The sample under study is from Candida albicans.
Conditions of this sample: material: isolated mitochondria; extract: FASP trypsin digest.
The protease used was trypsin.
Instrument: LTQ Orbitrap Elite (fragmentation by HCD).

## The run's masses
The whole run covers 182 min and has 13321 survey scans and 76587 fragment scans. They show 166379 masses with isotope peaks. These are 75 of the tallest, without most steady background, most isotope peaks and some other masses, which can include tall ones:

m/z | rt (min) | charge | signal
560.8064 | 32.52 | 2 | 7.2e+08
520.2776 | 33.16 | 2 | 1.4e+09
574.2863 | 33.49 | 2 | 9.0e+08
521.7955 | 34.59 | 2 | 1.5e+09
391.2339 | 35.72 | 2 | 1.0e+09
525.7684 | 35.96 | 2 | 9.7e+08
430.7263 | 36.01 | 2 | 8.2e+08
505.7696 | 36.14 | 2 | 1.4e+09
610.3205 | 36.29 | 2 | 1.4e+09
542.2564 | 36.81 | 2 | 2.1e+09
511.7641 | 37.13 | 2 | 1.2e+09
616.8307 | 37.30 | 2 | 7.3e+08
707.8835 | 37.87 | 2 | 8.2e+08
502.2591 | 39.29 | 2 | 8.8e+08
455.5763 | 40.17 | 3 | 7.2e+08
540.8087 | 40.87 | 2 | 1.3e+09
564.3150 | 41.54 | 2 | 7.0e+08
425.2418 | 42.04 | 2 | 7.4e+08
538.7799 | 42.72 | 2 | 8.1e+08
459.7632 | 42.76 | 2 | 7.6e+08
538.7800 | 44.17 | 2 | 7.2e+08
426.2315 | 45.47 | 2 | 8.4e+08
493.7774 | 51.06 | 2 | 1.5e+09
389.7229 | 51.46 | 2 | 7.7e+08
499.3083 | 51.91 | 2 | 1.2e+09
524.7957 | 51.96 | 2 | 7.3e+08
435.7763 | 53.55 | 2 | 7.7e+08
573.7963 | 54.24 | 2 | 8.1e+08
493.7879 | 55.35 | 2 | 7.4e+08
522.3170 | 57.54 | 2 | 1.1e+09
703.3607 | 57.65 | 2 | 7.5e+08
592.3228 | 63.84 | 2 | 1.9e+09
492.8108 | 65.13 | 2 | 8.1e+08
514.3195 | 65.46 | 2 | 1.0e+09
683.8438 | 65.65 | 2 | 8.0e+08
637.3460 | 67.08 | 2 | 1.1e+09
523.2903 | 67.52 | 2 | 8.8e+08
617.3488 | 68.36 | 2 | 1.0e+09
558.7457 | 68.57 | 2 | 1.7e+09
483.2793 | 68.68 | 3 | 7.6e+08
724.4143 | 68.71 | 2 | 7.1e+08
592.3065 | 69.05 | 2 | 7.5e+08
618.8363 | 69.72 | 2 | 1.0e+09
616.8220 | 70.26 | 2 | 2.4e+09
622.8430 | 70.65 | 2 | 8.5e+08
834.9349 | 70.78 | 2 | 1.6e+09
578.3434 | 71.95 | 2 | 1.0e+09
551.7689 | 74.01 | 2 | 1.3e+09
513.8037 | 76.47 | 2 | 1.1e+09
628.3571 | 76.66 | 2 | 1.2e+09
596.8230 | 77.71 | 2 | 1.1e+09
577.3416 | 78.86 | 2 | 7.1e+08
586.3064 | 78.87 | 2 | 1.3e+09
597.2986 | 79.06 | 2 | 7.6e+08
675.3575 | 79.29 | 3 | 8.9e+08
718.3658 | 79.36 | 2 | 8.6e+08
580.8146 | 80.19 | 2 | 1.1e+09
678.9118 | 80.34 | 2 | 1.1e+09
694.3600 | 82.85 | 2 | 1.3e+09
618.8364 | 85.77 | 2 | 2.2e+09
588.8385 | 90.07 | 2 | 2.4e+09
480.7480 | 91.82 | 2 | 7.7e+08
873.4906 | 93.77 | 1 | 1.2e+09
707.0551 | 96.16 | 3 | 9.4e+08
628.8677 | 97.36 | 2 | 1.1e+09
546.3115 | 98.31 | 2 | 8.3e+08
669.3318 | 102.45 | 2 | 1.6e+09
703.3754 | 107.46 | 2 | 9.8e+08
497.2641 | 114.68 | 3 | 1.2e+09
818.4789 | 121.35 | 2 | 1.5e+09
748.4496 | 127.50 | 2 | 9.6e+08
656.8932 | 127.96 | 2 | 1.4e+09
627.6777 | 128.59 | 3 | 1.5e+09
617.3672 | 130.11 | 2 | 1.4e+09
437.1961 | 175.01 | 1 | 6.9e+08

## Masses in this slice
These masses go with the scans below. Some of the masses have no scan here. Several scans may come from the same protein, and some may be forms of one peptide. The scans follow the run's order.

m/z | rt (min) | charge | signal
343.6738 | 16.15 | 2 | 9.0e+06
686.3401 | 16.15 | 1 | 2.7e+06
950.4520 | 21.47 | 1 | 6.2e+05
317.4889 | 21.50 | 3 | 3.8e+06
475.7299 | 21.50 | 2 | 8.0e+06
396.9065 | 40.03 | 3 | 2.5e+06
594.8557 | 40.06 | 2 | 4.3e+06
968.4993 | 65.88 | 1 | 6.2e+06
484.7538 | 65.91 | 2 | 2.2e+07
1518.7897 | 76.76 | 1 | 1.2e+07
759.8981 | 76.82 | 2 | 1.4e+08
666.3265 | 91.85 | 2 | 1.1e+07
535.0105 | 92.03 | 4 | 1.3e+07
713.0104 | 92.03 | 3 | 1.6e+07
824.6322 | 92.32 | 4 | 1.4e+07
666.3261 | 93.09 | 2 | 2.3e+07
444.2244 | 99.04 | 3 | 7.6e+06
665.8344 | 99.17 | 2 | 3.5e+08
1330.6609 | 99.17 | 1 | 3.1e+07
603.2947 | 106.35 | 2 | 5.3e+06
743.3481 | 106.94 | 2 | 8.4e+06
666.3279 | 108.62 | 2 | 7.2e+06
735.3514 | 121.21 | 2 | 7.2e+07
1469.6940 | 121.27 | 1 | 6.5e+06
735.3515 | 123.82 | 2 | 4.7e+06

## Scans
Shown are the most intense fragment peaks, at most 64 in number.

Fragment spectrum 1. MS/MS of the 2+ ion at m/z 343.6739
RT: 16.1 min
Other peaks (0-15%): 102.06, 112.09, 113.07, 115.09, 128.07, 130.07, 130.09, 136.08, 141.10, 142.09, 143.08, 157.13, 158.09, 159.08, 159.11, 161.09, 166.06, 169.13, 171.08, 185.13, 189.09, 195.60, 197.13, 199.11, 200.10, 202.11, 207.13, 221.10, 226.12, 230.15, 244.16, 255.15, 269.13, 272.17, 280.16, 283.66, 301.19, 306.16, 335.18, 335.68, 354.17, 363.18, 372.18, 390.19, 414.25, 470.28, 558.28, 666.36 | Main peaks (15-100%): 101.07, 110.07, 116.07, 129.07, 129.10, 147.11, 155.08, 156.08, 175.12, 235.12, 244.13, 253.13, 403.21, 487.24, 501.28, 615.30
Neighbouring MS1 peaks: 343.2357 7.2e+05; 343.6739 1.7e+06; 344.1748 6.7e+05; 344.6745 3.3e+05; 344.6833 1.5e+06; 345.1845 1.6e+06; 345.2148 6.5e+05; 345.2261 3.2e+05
Annotation:
mz,ion
101.07,a_2
110.07,immonium H
129.07,b_2
130.07,b_2 13C
156.08,y_1
200.10,b_3
226.12,internal-GAP
235.12,y_2-H2O
244.13,y_4++
253.13,y_2
306.16,internal-APH
363.18,internal-GAPH
372.18,y_3-H2O
390.19,y_3
403.21,internal-APHP
487.24,y_4
558.28,y_5
615.30,y_6
Leading candidate: AGAPHPH
How sure: 0.99
Alternatives: -
Source protein: Cytochrome b-c1 complex subunit 8, mitochondrial (QCR8, A0A1D8PHA2)

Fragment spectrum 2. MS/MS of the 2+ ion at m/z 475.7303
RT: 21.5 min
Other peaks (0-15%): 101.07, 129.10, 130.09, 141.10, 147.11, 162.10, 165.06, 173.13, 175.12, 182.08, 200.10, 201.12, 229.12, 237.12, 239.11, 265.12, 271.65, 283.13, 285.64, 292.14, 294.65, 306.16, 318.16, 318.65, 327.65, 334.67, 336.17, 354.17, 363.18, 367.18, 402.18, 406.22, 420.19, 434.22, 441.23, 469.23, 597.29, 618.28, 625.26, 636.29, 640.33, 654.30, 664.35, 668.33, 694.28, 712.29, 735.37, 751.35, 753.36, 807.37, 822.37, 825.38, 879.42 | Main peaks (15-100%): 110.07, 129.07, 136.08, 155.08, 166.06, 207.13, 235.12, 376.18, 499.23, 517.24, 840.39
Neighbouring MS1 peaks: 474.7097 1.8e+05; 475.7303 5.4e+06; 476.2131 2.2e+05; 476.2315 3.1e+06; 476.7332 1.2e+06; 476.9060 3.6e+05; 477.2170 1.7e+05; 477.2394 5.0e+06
Against scan 1, this peptide measures about 264.11 Da heavier. Recurring here: that scan's b_2 and b_3. Shifted by that mass, divided by the ion's charge: that scan's y_1 to 420.19 (y_3 here), y_2 to 517.24 (y_4 here), y_3 to 654.30 (y_5 here), y_4 to 751.35 (y_6 here), y_4++ to 376.18 (y_6++ here).
Annotation:
mz,ion
101.07,a_2
110.07,immonium H
129.07,b_2
136.08,immonium Y
182.08,y_1
200.10,b_3
207.13,internal-PH-CO
235.12,internal-PH
239.11,internal-HT
265.12,y_2-H2O
283.13,y_2
306.16,internal-APH
318.16,internal-PHT-H2O
318.65,y_5-H2O++
327.65,y_5++
334.67,b_7++
336.17,internal-PHT
363.18,internal-GAPH
367.18,y_6-H2O++
376.18,y_6++
402.18,y_3-H2O
406.22,a_5
420.19,y_3
434.22,b_5
469.23,internal-PHPH
499.23,y_4-H2O
517.24,y_4
636.29,y_5-H2O
640.33,a_7
654.30,y_5
668.33,b_7
751.35,y_6
879.42,y_8
Leading candidate: AGAPHPHTY
How sure: 0.99
Alternatives: -
Source protein: Cytochrome b-c1 complex subunit 8, mitochondrial (QCR8, A0A1D8PHA2)

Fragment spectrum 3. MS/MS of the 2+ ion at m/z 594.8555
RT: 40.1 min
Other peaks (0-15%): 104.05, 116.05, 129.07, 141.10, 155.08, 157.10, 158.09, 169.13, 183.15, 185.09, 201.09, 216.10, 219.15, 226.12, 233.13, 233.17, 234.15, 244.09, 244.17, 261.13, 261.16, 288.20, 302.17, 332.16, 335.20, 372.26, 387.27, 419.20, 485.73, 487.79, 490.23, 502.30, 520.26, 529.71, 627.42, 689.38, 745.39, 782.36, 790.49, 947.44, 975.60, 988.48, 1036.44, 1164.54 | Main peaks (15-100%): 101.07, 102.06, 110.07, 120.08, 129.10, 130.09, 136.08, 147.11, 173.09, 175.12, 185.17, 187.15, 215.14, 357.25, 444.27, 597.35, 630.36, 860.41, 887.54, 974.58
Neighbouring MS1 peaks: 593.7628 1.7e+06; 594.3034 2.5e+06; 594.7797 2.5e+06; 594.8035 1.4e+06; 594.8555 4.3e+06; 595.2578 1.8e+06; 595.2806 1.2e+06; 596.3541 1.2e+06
Annotation:
mz,ion
129.10,y_1-H2O
130.09,y_1-NH3
136.08,immonium Y
147.11,y_1
187.15,a_2
215.14,b_2
302.17,b_3
332.16,internal-PYA
357.25,y_3
419.20,internal-SPYA
444.27,y_8++
487.79,y_9++
627.42,y_6
790.49,y_7
887.54,y_8
974.58,y_9
Leading candidate: TISPYAAKPLK
How sure: 0.99
Alternatives: -
Source protein: Cytochrome b-c1 complex subunit 8, mitochondrial (QCR8, A0A1D8PHA2)

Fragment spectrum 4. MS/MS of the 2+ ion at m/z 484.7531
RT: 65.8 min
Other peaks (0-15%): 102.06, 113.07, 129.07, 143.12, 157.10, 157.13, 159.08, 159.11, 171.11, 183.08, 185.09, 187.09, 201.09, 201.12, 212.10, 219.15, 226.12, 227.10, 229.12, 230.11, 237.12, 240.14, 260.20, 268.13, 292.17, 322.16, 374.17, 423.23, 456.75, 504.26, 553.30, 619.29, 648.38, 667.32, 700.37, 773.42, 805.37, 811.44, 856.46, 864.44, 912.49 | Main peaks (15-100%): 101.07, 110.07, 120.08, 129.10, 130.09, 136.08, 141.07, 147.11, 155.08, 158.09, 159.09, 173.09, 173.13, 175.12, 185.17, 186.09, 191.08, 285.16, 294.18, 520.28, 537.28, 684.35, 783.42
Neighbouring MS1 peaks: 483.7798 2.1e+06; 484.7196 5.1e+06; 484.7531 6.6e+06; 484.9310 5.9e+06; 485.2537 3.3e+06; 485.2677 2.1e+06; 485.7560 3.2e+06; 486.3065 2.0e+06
Annotation:
mz,ion
120.08,immonium F
158.09,a_2
175.12,y_1
186.09,b_2
268.13,b_3-NH3
285.16,b_3
423.23,y_3
537.28,y_4
667.32,y_5-NH3
684.35,y_5
783.42,y_6
Leading candidate: NAVFNTFR
How sure: 0.99
Alternatives: -
Source protein: Cytochrome b-c1 complex subunit 8, mitochondrial (QCR8, A0A1D8PHA2)

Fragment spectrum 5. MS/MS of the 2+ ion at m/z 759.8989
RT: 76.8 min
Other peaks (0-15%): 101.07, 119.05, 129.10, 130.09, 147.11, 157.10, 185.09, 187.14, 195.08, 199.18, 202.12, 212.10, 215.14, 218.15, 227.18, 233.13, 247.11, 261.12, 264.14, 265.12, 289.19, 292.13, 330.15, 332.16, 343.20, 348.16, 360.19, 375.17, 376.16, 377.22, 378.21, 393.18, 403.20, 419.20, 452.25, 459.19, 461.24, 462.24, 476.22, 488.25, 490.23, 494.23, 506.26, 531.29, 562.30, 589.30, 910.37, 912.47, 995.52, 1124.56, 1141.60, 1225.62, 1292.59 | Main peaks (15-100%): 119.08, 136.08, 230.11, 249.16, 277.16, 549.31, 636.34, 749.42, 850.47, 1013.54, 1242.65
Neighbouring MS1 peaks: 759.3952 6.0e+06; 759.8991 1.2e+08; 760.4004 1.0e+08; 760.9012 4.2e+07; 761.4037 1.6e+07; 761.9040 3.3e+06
Annotation:
mz,ion
101.07,immonium Q
129.10,y_1-H2O
130.09,y_1-NH3
136.08,immonium Y
147.11,y_1
157.10,internal-SP-CO
185.09,internal-SP
187.14,internal-IT-CO
202.12,internal-TQ-CO
212.10,internal-TQ-H2O
215.14,internal-IT
218.15,y_2
230.11,internal-TQ
233.13,internal-PY-CO
247.11,internal-YT-H2O
249.16,a_2
261.12,internal-PY
264.14,internal-QY-CO
265.12,internal-YT
277.16,b_2
289.19,y_3
292.13,internal-QY
330.15,internal-SPY-H2O
332.16,internal-PYA
343.20,internal-ITQ
348.16,internal-SPY
360.19,b_3-H2O
375.17,internal-TQY-H2O
378.21,b_3
393.18,internal-TQY
403.20,internal-PYAA
419.20,internal-SPYA
452.25,y_4
461.24,internal-ISPY
488.25,b_4-H2O
494.23,internal-TQYT
506.26,b_4
549.31,y_5
562.30,y_10-H2O++
636.34,y_6
749.42,y_7
850.47,y_8
995.52,y_9-H2O
1013.54,y_9
1124.56,y_10-NH3
1141.60,y_10
1225.62,y_11-NH3
1242.65,y_11
Leading candidate: YITQYTISPYAAK
How sure: 0.99
Alternatives: -
Source protein: Cytochrome b-c1 complex subunit 8, mitochondrial (QCR8, A0A1D8PHA2)

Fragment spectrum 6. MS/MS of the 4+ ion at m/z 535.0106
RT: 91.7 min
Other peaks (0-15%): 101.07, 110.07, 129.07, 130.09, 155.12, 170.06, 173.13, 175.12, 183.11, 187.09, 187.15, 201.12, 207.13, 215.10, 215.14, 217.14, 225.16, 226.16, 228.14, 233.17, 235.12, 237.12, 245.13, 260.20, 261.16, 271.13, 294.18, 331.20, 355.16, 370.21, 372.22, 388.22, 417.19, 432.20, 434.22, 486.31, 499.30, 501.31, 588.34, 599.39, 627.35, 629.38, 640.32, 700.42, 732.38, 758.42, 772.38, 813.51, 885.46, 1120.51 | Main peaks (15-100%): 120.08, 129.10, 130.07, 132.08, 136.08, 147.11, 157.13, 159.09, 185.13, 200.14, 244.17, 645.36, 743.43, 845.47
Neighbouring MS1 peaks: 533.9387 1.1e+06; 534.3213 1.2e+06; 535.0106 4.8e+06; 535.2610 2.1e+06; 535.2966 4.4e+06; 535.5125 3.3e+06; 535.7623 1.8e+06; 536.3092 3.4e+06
Annotation:
mz,ion
101.07,a_2
110.07,immonium H
129.07,b_2
129.10,y_1-H2O
130.09,y_1-NH3
136.08,immonium Y
147.11,y_1
159.09,immonium W
226.16,y_2-H2O
244.17,y_2
331.20,y_3
355.16,b_10+++
370.21,y_4-H2O
388.22,y_4
434.22,b_5
501.31,y_5
588.34,y_6
627.35,y_7-H2O
645.36,y_7
1120.51,b_11
Leading candidate: AGAPHPHTYMGWWGSLGSPK
How sure: 0.99
Alternatives: -
Source protein: Cytochrome b-c1 complex subunit 8, mitochondrial (QCR8, A0A1D8PHA2)

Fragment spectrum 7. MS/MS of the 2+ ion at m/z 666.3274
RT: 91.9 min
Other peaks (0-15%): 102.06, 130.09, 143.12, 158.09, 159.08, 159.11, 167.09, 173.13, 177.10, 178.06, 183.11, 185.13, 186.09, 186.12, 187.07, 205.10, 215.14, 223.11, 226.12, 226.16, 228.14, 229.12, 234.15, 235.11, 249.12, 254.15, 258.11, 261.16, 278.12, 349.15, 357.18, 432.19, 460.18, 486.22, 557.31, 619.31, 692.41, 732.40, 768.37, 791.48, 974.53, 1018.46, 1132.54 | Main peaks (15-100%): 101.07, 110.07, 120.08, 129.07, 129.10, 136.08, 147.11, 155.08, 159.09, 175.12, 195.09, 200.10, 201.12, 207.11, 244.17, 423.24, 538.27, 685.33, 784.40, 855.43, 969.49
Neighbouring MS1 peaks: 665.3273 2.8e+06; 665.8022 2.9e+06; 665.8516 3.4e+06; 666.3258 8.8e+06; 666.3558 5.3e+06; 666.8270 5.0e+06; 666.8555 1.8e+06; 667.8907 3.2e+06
Annotation:
mz,ion
101.07,a_2
120.08,immonium F
129.07,b_2
136.08,immonium Y
158.09,y_1-NH3
175.12,y_1
186.09,internal-NA
200.10,b_3
207.11,internal-AY-CO
235.11,internal-AY
249.12,internal-TF
278.12,internal-YN
349.15,internal-AYN
423.24,y_3
460.18,b_5-NH3
538.27,y_4
685.33,y_5
784.40,y_6
855.43,y_7
969.49,y_8
1132.54,y_9
Leading candidate: GAAYNAVFN[+0.9840]TFR
How sure: 0.99
Alternatives: -
Source protein: Cytochrome b-c1 complex subunit 8, mitochondrial (QCR8, A0A1D8PHA2)

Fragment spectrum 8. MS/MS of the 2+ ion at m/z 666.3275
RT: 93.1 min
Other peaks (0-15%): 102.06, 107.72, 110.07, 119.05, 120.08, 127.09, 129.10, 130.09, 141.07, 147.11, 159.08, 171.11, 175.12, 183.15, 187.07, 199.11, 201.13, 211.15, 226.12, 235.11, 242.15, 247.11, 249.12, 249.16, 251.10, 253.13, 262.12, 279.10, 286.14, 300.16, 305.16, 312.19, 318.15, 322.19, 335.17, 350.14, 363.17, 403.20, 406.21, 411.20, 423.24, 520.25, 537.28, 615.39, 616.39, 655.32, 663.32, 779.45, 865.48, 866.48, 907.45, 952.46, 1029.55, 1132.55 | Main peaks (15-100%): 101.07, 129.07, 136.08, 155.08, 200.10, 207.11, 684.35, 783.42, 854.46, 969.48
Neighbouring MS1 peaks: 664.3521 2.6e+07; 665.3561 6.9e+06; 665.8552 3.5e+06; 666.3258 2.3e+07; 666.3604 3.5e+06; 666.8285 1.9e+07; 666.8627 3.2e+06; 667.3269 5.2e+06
Same precursor as scan 7. A modification may sit on another residue here, which would move the fragments between the two sites. The peaks in common include that scan's b_2, b_3, y_1, y_3, y_8 and y_9.
Annotation:
mz,ion
101.07,a_2
120.08,immonium F
129.07,b_2
136.08,immonium Y
159.08,internal-N[+0.9840]A-CO
171.11,internal-AV
175.12,y_1
187.07,internal-N[+0.9840]A
200.10,b_3
207.11,internal-AY-CO
235.11,internal-AY
249.12,internal-TF
251.10,internal-YN[+0.9840]-CO
262.12,internal-FN
279.10,internal-YN[+0.9840]
286.14,internal-N[+0.9840]AV
305.16,y_2-NH3
322.19,y_2
335.17,a_4
350.14,internal-AYN[+0.9840]
363.17,b_4
406.21,y_3-NH3
423.24,y_3
520.25,y_4-NH3
537.28,y_4
684.35,y_5
783.42,y_6
854.46,y_7
952.46,y_8-NH3
969.48,y_8
1132.55,y_9
Leading candidate: GAAYN[+0.9840]AVFNTFR
How sure: 0.99
Alternatives: -
Source protein: Cytochrome b-c1 complex subunit 8, mitochondrial (QCR8, A0A1D8PHA2)

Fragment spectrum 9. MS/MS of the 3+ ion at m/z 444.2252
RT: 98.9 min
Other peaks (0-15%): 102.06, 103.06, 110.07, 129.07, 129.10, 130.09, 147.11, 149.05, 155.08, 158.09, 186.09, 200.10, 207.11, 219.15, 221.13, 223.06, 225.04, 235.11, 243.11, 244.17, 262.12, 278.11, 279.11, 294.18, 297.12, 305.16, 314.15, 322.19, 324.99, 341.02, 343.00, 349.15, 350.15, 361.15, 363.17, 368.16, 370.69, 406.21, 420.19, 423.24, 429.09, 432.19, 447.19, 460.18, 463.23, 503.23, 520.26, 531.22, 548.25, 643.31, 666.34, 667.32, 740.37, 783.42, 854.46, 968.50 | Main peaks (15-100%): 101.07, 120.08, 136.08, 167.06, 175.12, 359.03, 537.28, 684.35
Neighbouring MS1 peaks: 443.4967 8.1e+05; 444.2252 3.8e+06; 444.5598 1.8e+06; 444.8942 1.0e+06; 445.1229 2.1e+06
Compared with scan 7, the neutral mass is about 0.99 Da lighter. Shared peaks include scan 7's b_2, b_3, y_1 and y_3. Moved by the same mass: that scan's y_4 to 537.28, y_5 to 684.35, y_6 to 783.42, y_7 to 854.46, y_8 to 968.50.
Annotation:
mz,ion
101.07,a_2
120.08,immonium F
129.07,b_2
136.08,immonium Y
158.09,y_1-NH3
175.12,y_1
186.09,internal-NA
200.10,b_3
207.11,internal-AY-CO
235.11,internal-AY
262.12,internal-FN
278.11,internal-YN
305.16,y_2-NH3
322.19,y_2
349.15,internal-AYN
363.17,b_4
406.21,y_3-NH3
420.19,internal-AAYN
423.24,y_3
460.18,b_5-NH3
520.26,y_4-NH3
531.22,b_6-NH3
537.28,y_4
548.25,b_6
666.34,y_5-H2O
667.32,y_5-NH3
684.35,y_5
783.42,y_6
854.46,y_7
968.50,y_8
Leading candidate: GAAYNAVFNTFR
How sure: 0.99
Alternatives: -
Source protein: Cytochrome b-c1 complex subunit 8, mitochondrial (QCR8, A0A1D8PHA2)

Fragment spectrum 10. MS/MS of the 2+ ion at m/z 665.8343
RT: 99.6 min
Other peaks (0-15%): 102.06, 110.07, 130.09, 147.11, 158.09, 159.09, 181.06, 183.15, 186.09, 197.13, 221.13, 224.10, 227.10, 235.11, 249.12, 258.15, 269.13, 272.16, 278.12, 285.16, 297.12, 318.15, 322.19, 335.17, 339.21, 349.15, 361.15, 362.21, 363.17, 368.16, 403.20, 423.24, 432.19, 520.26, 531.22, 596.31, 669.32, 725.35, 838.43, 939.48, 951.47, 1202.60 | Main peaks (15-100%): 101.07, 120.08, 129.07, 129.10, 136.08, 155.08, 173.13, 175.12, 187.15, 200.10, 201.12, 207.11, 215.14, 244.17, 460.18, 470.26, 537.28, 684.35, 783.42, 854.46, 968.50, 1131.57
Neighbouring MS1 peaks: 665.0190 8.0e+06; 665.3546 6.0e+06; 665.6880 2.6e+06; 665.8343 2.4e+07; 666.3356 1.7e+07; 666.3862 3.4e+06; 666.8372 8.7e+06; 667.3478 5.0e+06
Same neutral mass as scan 9, in a different charge state. The peaks in common include scan 9's y_1, y_2, y_3, y_4, y_5, y_6, y_7 and y_8.
Annotation:
mz,ion
101.07,a_2
120.08,immonium F
129.07,b_2
136.08,immonium Y
158.09,y_1-NH3
175.12,y_1
186.09,internal-NA
200.10,b_3
207.11,internal-AY-CO
221.13,internal-TF-CO
235.11,internal-AY
249.12,internal-TF
278.12,internal-YN
285.16,internal-NAV
322.19,y_2
335.17,a_4
349.15,internal-AYN
363.17,b_4
423.24,y_3
460.18,b_5-NH3
520.26,y_4-NH3
531.22,b_6-NH3
537.28,y_4
684.35,y_5
783.42,y_6
854.46,y_7
951.47,y_8-NH3
968.50,y_8
1131.57,y_9
1202.60,y_10
Leading candidate: GAAYNAVFNTFR
How sure: 0.99
Alternatives: -
Source protein: Cytochrome b-c1 complex subunit 8, mitochondrial (QCR8, A0A1D8PHA2)
Probable second peptide in the scan: TVAPLQESNITLESSFQK [z=3] - y_1 147.11, b_2 201.12, b_3 272.16, y_5 596.31, y_6 725.35, y_7 838.43, y_8 939.48

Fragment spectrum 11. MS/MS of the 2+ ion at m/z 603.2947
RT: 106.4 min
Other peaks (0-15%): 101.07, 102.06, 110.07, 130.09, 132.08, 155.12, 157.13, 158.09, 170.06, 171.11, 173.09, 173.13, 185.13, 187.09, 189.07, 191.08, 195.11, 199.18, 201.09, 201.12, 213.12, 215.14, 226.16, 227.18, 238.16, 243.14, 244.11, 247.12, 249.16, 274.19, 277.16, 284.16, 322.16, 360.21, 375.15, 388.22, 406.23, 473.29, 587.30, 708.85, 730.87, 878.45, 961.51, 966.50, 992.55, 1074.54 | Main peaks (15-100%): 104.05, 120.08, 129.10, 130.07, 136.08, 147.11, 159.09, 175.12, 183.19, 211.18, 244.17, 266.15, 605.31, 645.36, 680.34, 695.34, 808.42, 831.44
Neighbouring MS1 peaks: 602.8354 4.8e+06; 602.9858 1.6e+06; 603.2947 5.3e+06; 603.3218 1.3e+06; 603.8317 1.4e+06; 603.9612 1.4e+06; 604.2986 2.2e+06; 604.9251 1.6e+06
Against scan 6, this peptide measures about 931.44 Da lighter. Recurring here: that scan's y_1, y_2, y_4 and y_7. Shifted by that mass: that scan's b_11 to 189.07 (b_2 here).
Annotation:
mz,ion
104.05,immonium M
129.10,y_1-H2O
130.09,y_1-NH3
147.11,y_1
159.09,immonium W
189.07,b_2
226.16,y_2-H2O
244.17,y_2
375.15,b_3
388.22,y_4
645.36,y_7
831.44,y_8
1074.54,y_10
Leading candidate: MGWWGSLGSPK
How sure: 0.99
Alternatives: -
Source protein: Cytochrome b-c1 complex subunit 8, mitochondrial (QCR8, A0A1D8PHA2)

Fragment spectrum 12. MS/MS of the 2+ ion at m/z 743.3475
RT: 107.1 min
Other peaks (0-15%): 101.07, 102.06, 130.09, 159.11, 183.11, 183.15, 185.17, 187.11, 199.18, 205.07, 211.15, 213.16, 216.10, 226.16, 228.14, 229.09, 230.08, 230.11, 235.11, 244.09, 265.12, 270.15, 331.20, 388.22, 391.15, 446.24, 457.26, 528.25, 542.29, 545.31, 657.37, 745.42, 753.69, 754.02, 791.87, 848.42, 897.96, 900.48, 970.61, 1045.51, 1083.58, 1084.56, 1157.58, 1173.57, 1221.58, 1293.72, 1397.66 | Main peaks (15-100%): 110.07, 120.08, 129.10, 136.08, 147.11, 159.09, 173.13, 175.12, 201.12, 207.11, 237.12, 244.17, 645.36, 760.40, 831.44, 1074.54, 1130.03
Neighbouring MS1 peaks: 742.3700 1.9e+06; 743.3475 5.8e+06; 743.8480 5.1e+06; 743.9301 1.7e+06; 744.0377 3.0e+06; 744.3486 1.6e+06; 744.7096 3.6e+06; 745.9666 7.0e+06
Compared with scan 11, the neutral mass is about 280.11 Da heavier. Shared peaks include that scan's y_1, y_2, y_4, y_7, y_8 and y_10.
Annotation:
mz,ion
129.10,y_1-H2O
130.09,y_1-NH3
136.08,immonium Y
147.11,y_1
159.09,immonium W
226.16,y_2-H2O
237.12,a_2
244.17,y_2
265.12,b_2
331.20,y_3
388.22,y_4
391.15,internal-M[+15.9949]GW
645.36,y_7
831.44,y_8
1074.54,y_10
1157.58,y_11-CH4SO
1221.58,y_11
Leading candidate: TYM[+15.9949]GWWGSLGSPK
How sure: 0.99
Alternatives: -
Source protein: Cytochrome b-c1 complex subunit 8, mitochondrial (QCR8, A0A1D8PHA2)

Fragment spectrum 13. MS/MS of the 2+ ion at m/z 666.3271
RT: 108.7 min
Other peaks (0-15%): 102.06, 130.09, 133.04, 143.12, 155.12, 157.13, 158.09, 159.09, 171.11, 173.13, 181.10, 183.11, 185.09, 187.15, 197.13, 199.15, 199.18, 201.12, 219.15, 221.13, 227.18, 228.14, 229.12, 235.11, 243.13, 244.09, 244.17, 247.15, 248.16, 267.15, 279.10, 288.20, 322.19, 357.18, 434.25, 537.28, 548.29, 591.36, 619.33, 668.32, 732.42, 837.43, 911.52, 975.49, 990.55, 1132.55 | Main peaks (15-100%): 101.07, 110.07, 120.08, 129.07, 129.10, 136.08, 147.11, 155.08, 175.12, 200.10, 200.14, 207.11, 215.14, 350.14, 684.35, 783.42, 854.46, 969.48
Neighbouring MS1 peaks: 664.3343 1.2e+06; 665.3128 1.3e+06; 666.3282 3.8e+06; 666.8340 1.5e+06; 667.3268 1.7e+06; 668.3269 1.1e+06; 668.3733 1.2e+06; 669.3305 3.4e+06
Same precursor as scan 7, but 17 min later. A modification may sit on another residue here, which would move the fragments between the two sites. The peaks in common include scan 7's b_2, b_3, y_1, y_8 and y_9.
Annotation:
mz,ion
101.07,a_2
120.08,immonium F
129.07,b_2
136.08,immonium Y
143.12,internal-AV-CO
158.09,y_1-NH3
171.11,internal-AV
175.12,y_1
200.10,b_3
207.11,internal-AY-CO
219.15,internal-VF-CO
235.11,internal-AY
247.15,internal-VF
279.10,internal-YN[+0.9840]
322.19,y_2
350.14,internal-AYN[+0.9840]
537.28,y_4
684.35,y_5
783.42,y_6
837.43,y_7-NH3
854.46,y_7
969.48,y_8
1132.55,y_9
Leading candidate: GAAYN[+0.9840]AVFNTFR
How sure: 0.99
Alternatives: -
Source protein: Cytochrome b-c1 complex subunit 8, mitochondrial (QCR8, A0A1D8PHA2)

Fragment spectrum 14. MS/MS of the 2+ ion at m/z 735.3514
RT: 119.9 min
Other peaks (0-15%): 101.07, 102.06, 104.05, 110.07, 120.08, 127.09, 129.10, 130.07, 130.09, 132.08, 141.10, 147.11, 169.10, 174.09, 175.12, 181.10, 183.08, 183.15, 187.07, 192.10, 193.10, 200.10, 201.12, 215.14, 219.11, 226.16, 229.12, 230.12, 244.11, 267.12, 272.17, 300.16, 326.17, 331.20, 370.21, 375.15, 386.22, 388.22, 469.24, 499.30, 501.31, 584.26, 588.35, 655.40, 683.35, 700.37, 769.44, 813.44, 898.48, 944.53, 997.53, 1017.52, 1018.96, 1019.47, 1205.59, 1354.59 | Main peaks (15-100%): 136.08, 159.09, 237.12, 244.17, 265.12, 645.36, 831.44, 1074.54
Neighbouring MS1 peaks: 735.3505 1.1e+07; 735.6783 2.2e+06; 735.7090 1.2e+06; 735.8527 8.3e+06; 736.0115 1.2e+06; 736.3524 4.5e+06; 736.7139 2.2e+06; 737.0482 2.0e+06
Compared with scan 12, the neutral mass is about 15.99 Da lighter. Recurring here: that scan's b_2, y_1, y_2, y_3, y_4, y_7, y_8 and y_10. Moved by the same mass: scan 12's y_11 to 1205.59.
Annotation:
mz,ion
104.05,immonium M
129.10,y_1-H2O
130.09,y_1-NH3
136.08,immonium Y
147.11,y_1
159.09,immonium W
201.12,internal-SL
226.16,y_2-H2O
237.12,a_2
244.11,internal-GW
244.17,y_2
265.12,b_2
331.20,y_3
370.21,y_4-H2O
375.15,internal-MGW
388.22,y_4
501.31,y_5
645.36,y_7
831.44,y_8
1017.52,y_9
1074.54,y_10
1205.59,y_11
Leading candidate: TYMGWWGSLGSPK
How sure: 0.99
Alternatives: -
Source protein: Cytochrome b-c1 complex subunit 8, mitochondrial (QCR8, A0A1D8PHA2)

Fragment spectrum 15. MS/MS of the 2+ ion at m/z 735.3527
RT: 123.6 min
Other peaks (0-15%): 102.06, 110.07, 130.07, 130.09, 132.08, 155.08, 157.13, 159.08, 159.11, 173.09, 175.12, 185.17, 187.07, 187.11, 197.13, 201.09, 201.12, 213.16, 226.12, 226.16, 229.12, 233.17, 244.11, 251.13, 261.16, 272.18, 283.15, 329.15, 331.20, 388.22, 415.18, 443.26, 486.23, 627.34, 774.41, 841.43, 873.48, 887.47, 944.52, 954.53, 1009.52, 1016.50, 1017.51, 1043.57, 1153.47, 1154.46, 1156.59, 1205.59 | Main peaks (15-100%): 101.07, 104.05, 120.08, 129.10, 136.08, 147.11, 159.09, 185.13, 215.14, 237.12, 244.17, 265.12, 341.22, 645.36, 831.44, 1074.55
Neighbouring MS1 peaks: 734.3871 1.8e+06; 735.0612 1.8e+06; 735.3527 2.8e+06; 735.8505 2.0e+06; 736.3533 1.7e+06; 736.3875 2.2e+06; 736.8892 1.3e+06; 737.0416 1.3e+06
Same precursor as scan 14, but 4 min later. Shared peaks include scan 14's y_1, y_2, y_3, y_4, y_7, y_8, y_10 and y_11.
Annotation:
mz,ion
104.05,immonium M
129.10,y_1-H2O
130.09,y_1-NH3
136.08,immonium Y
147.11,y_1
159.09,immonium W
201.12,internal-SL
226.16,y_2-H2O
237.12,a_2
244.17,y_2
265.12,b_2
331.20,y_3
388.22,y_4
645.36,y_7
831.44,y_8
1074.55,y_10
1205.59,y_11
Leading candidate: TYMGWWGSLGSPK
How sure: 0.99
Alternatives: -
Source protein: Cytochrome b-c1 complex subunit 8, mitochondrial (QCR8, A0A1D8PHA2)

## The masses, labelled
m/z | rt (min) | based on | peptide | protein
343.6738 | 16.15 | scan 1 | AGAPHPH | QCR8
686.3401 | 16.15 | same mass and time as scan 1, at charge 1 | AGAPHPH | QCR8
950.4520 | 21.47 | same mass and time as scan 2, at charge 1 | AGAPHPHTY | QCR8
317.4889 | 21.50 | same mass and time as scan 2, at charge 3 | AGAPHPHTY | QCR8
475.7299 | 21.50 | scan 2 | AGAPHPHTY | QCR8
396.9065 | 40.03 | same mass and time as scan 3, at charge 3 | TISPYAAKPLK | QCR8
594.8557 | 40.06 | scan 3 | TISPYAAKPLK | QCR8
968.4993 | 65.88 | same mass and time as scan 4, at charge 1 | NAVFNTFR | QCR8
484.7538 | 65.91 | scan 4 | NAVFNTFR | QCR8
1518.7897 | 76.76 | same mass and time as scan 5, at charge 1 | YITQYTISPYAAK | QCR8
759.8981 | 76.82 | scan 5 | YITQYTISPYAAK | QCR8
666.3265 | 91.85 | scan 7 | GAAYNAVFN[+0.9840]TFR | QCR8
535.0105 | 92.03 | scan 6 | AGAPHPHTYMGWWGSLGSPK | QCR8
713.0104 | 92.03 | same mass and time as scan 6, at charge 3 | AGAPHPHTYMGWWGSLGSPK | QCR8
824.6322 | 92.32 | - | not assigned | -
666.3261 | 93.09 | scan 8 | GAAYN[+0.9840]AVFNTFR | QCR8
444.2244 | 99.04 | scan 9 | GAAYNAVFNTFR | QCR8
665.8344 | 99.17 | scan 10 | GAAYNAVFNTFR | QCR8
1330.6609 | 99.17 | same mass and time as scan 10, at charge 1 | GAAYNAVFNTFR | QCR8
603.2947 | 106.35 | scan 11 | MGWWGSLGSPK | QCR8
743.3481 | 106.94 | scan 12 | TYM[+15.9949]GWWGSLGSPK | QCR8
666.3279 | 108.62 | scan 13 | GAAYN[+0.9840]AVFNTFR | QCR8
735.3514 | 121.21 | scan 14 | TYMGWWGSLGSPK | QCR8
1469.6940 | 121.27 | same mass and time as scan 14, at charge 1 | TYMGWWGSLGSPK | QCR8
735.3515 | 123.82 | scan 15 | TYMGWWGSLGSPK | QCR8

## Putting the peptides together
- Scans 1, 2, 3, 4, 5, 6, 7, 8, 9, 10, 11, 12, 13, 14 and 15: 9 peptides of Cytochrome b-c1 complex subunit 8, mitochondrial (QCR8, A0A1D8PHA2). These scans cover residues 2-21 and 24-51 of its 95 residues.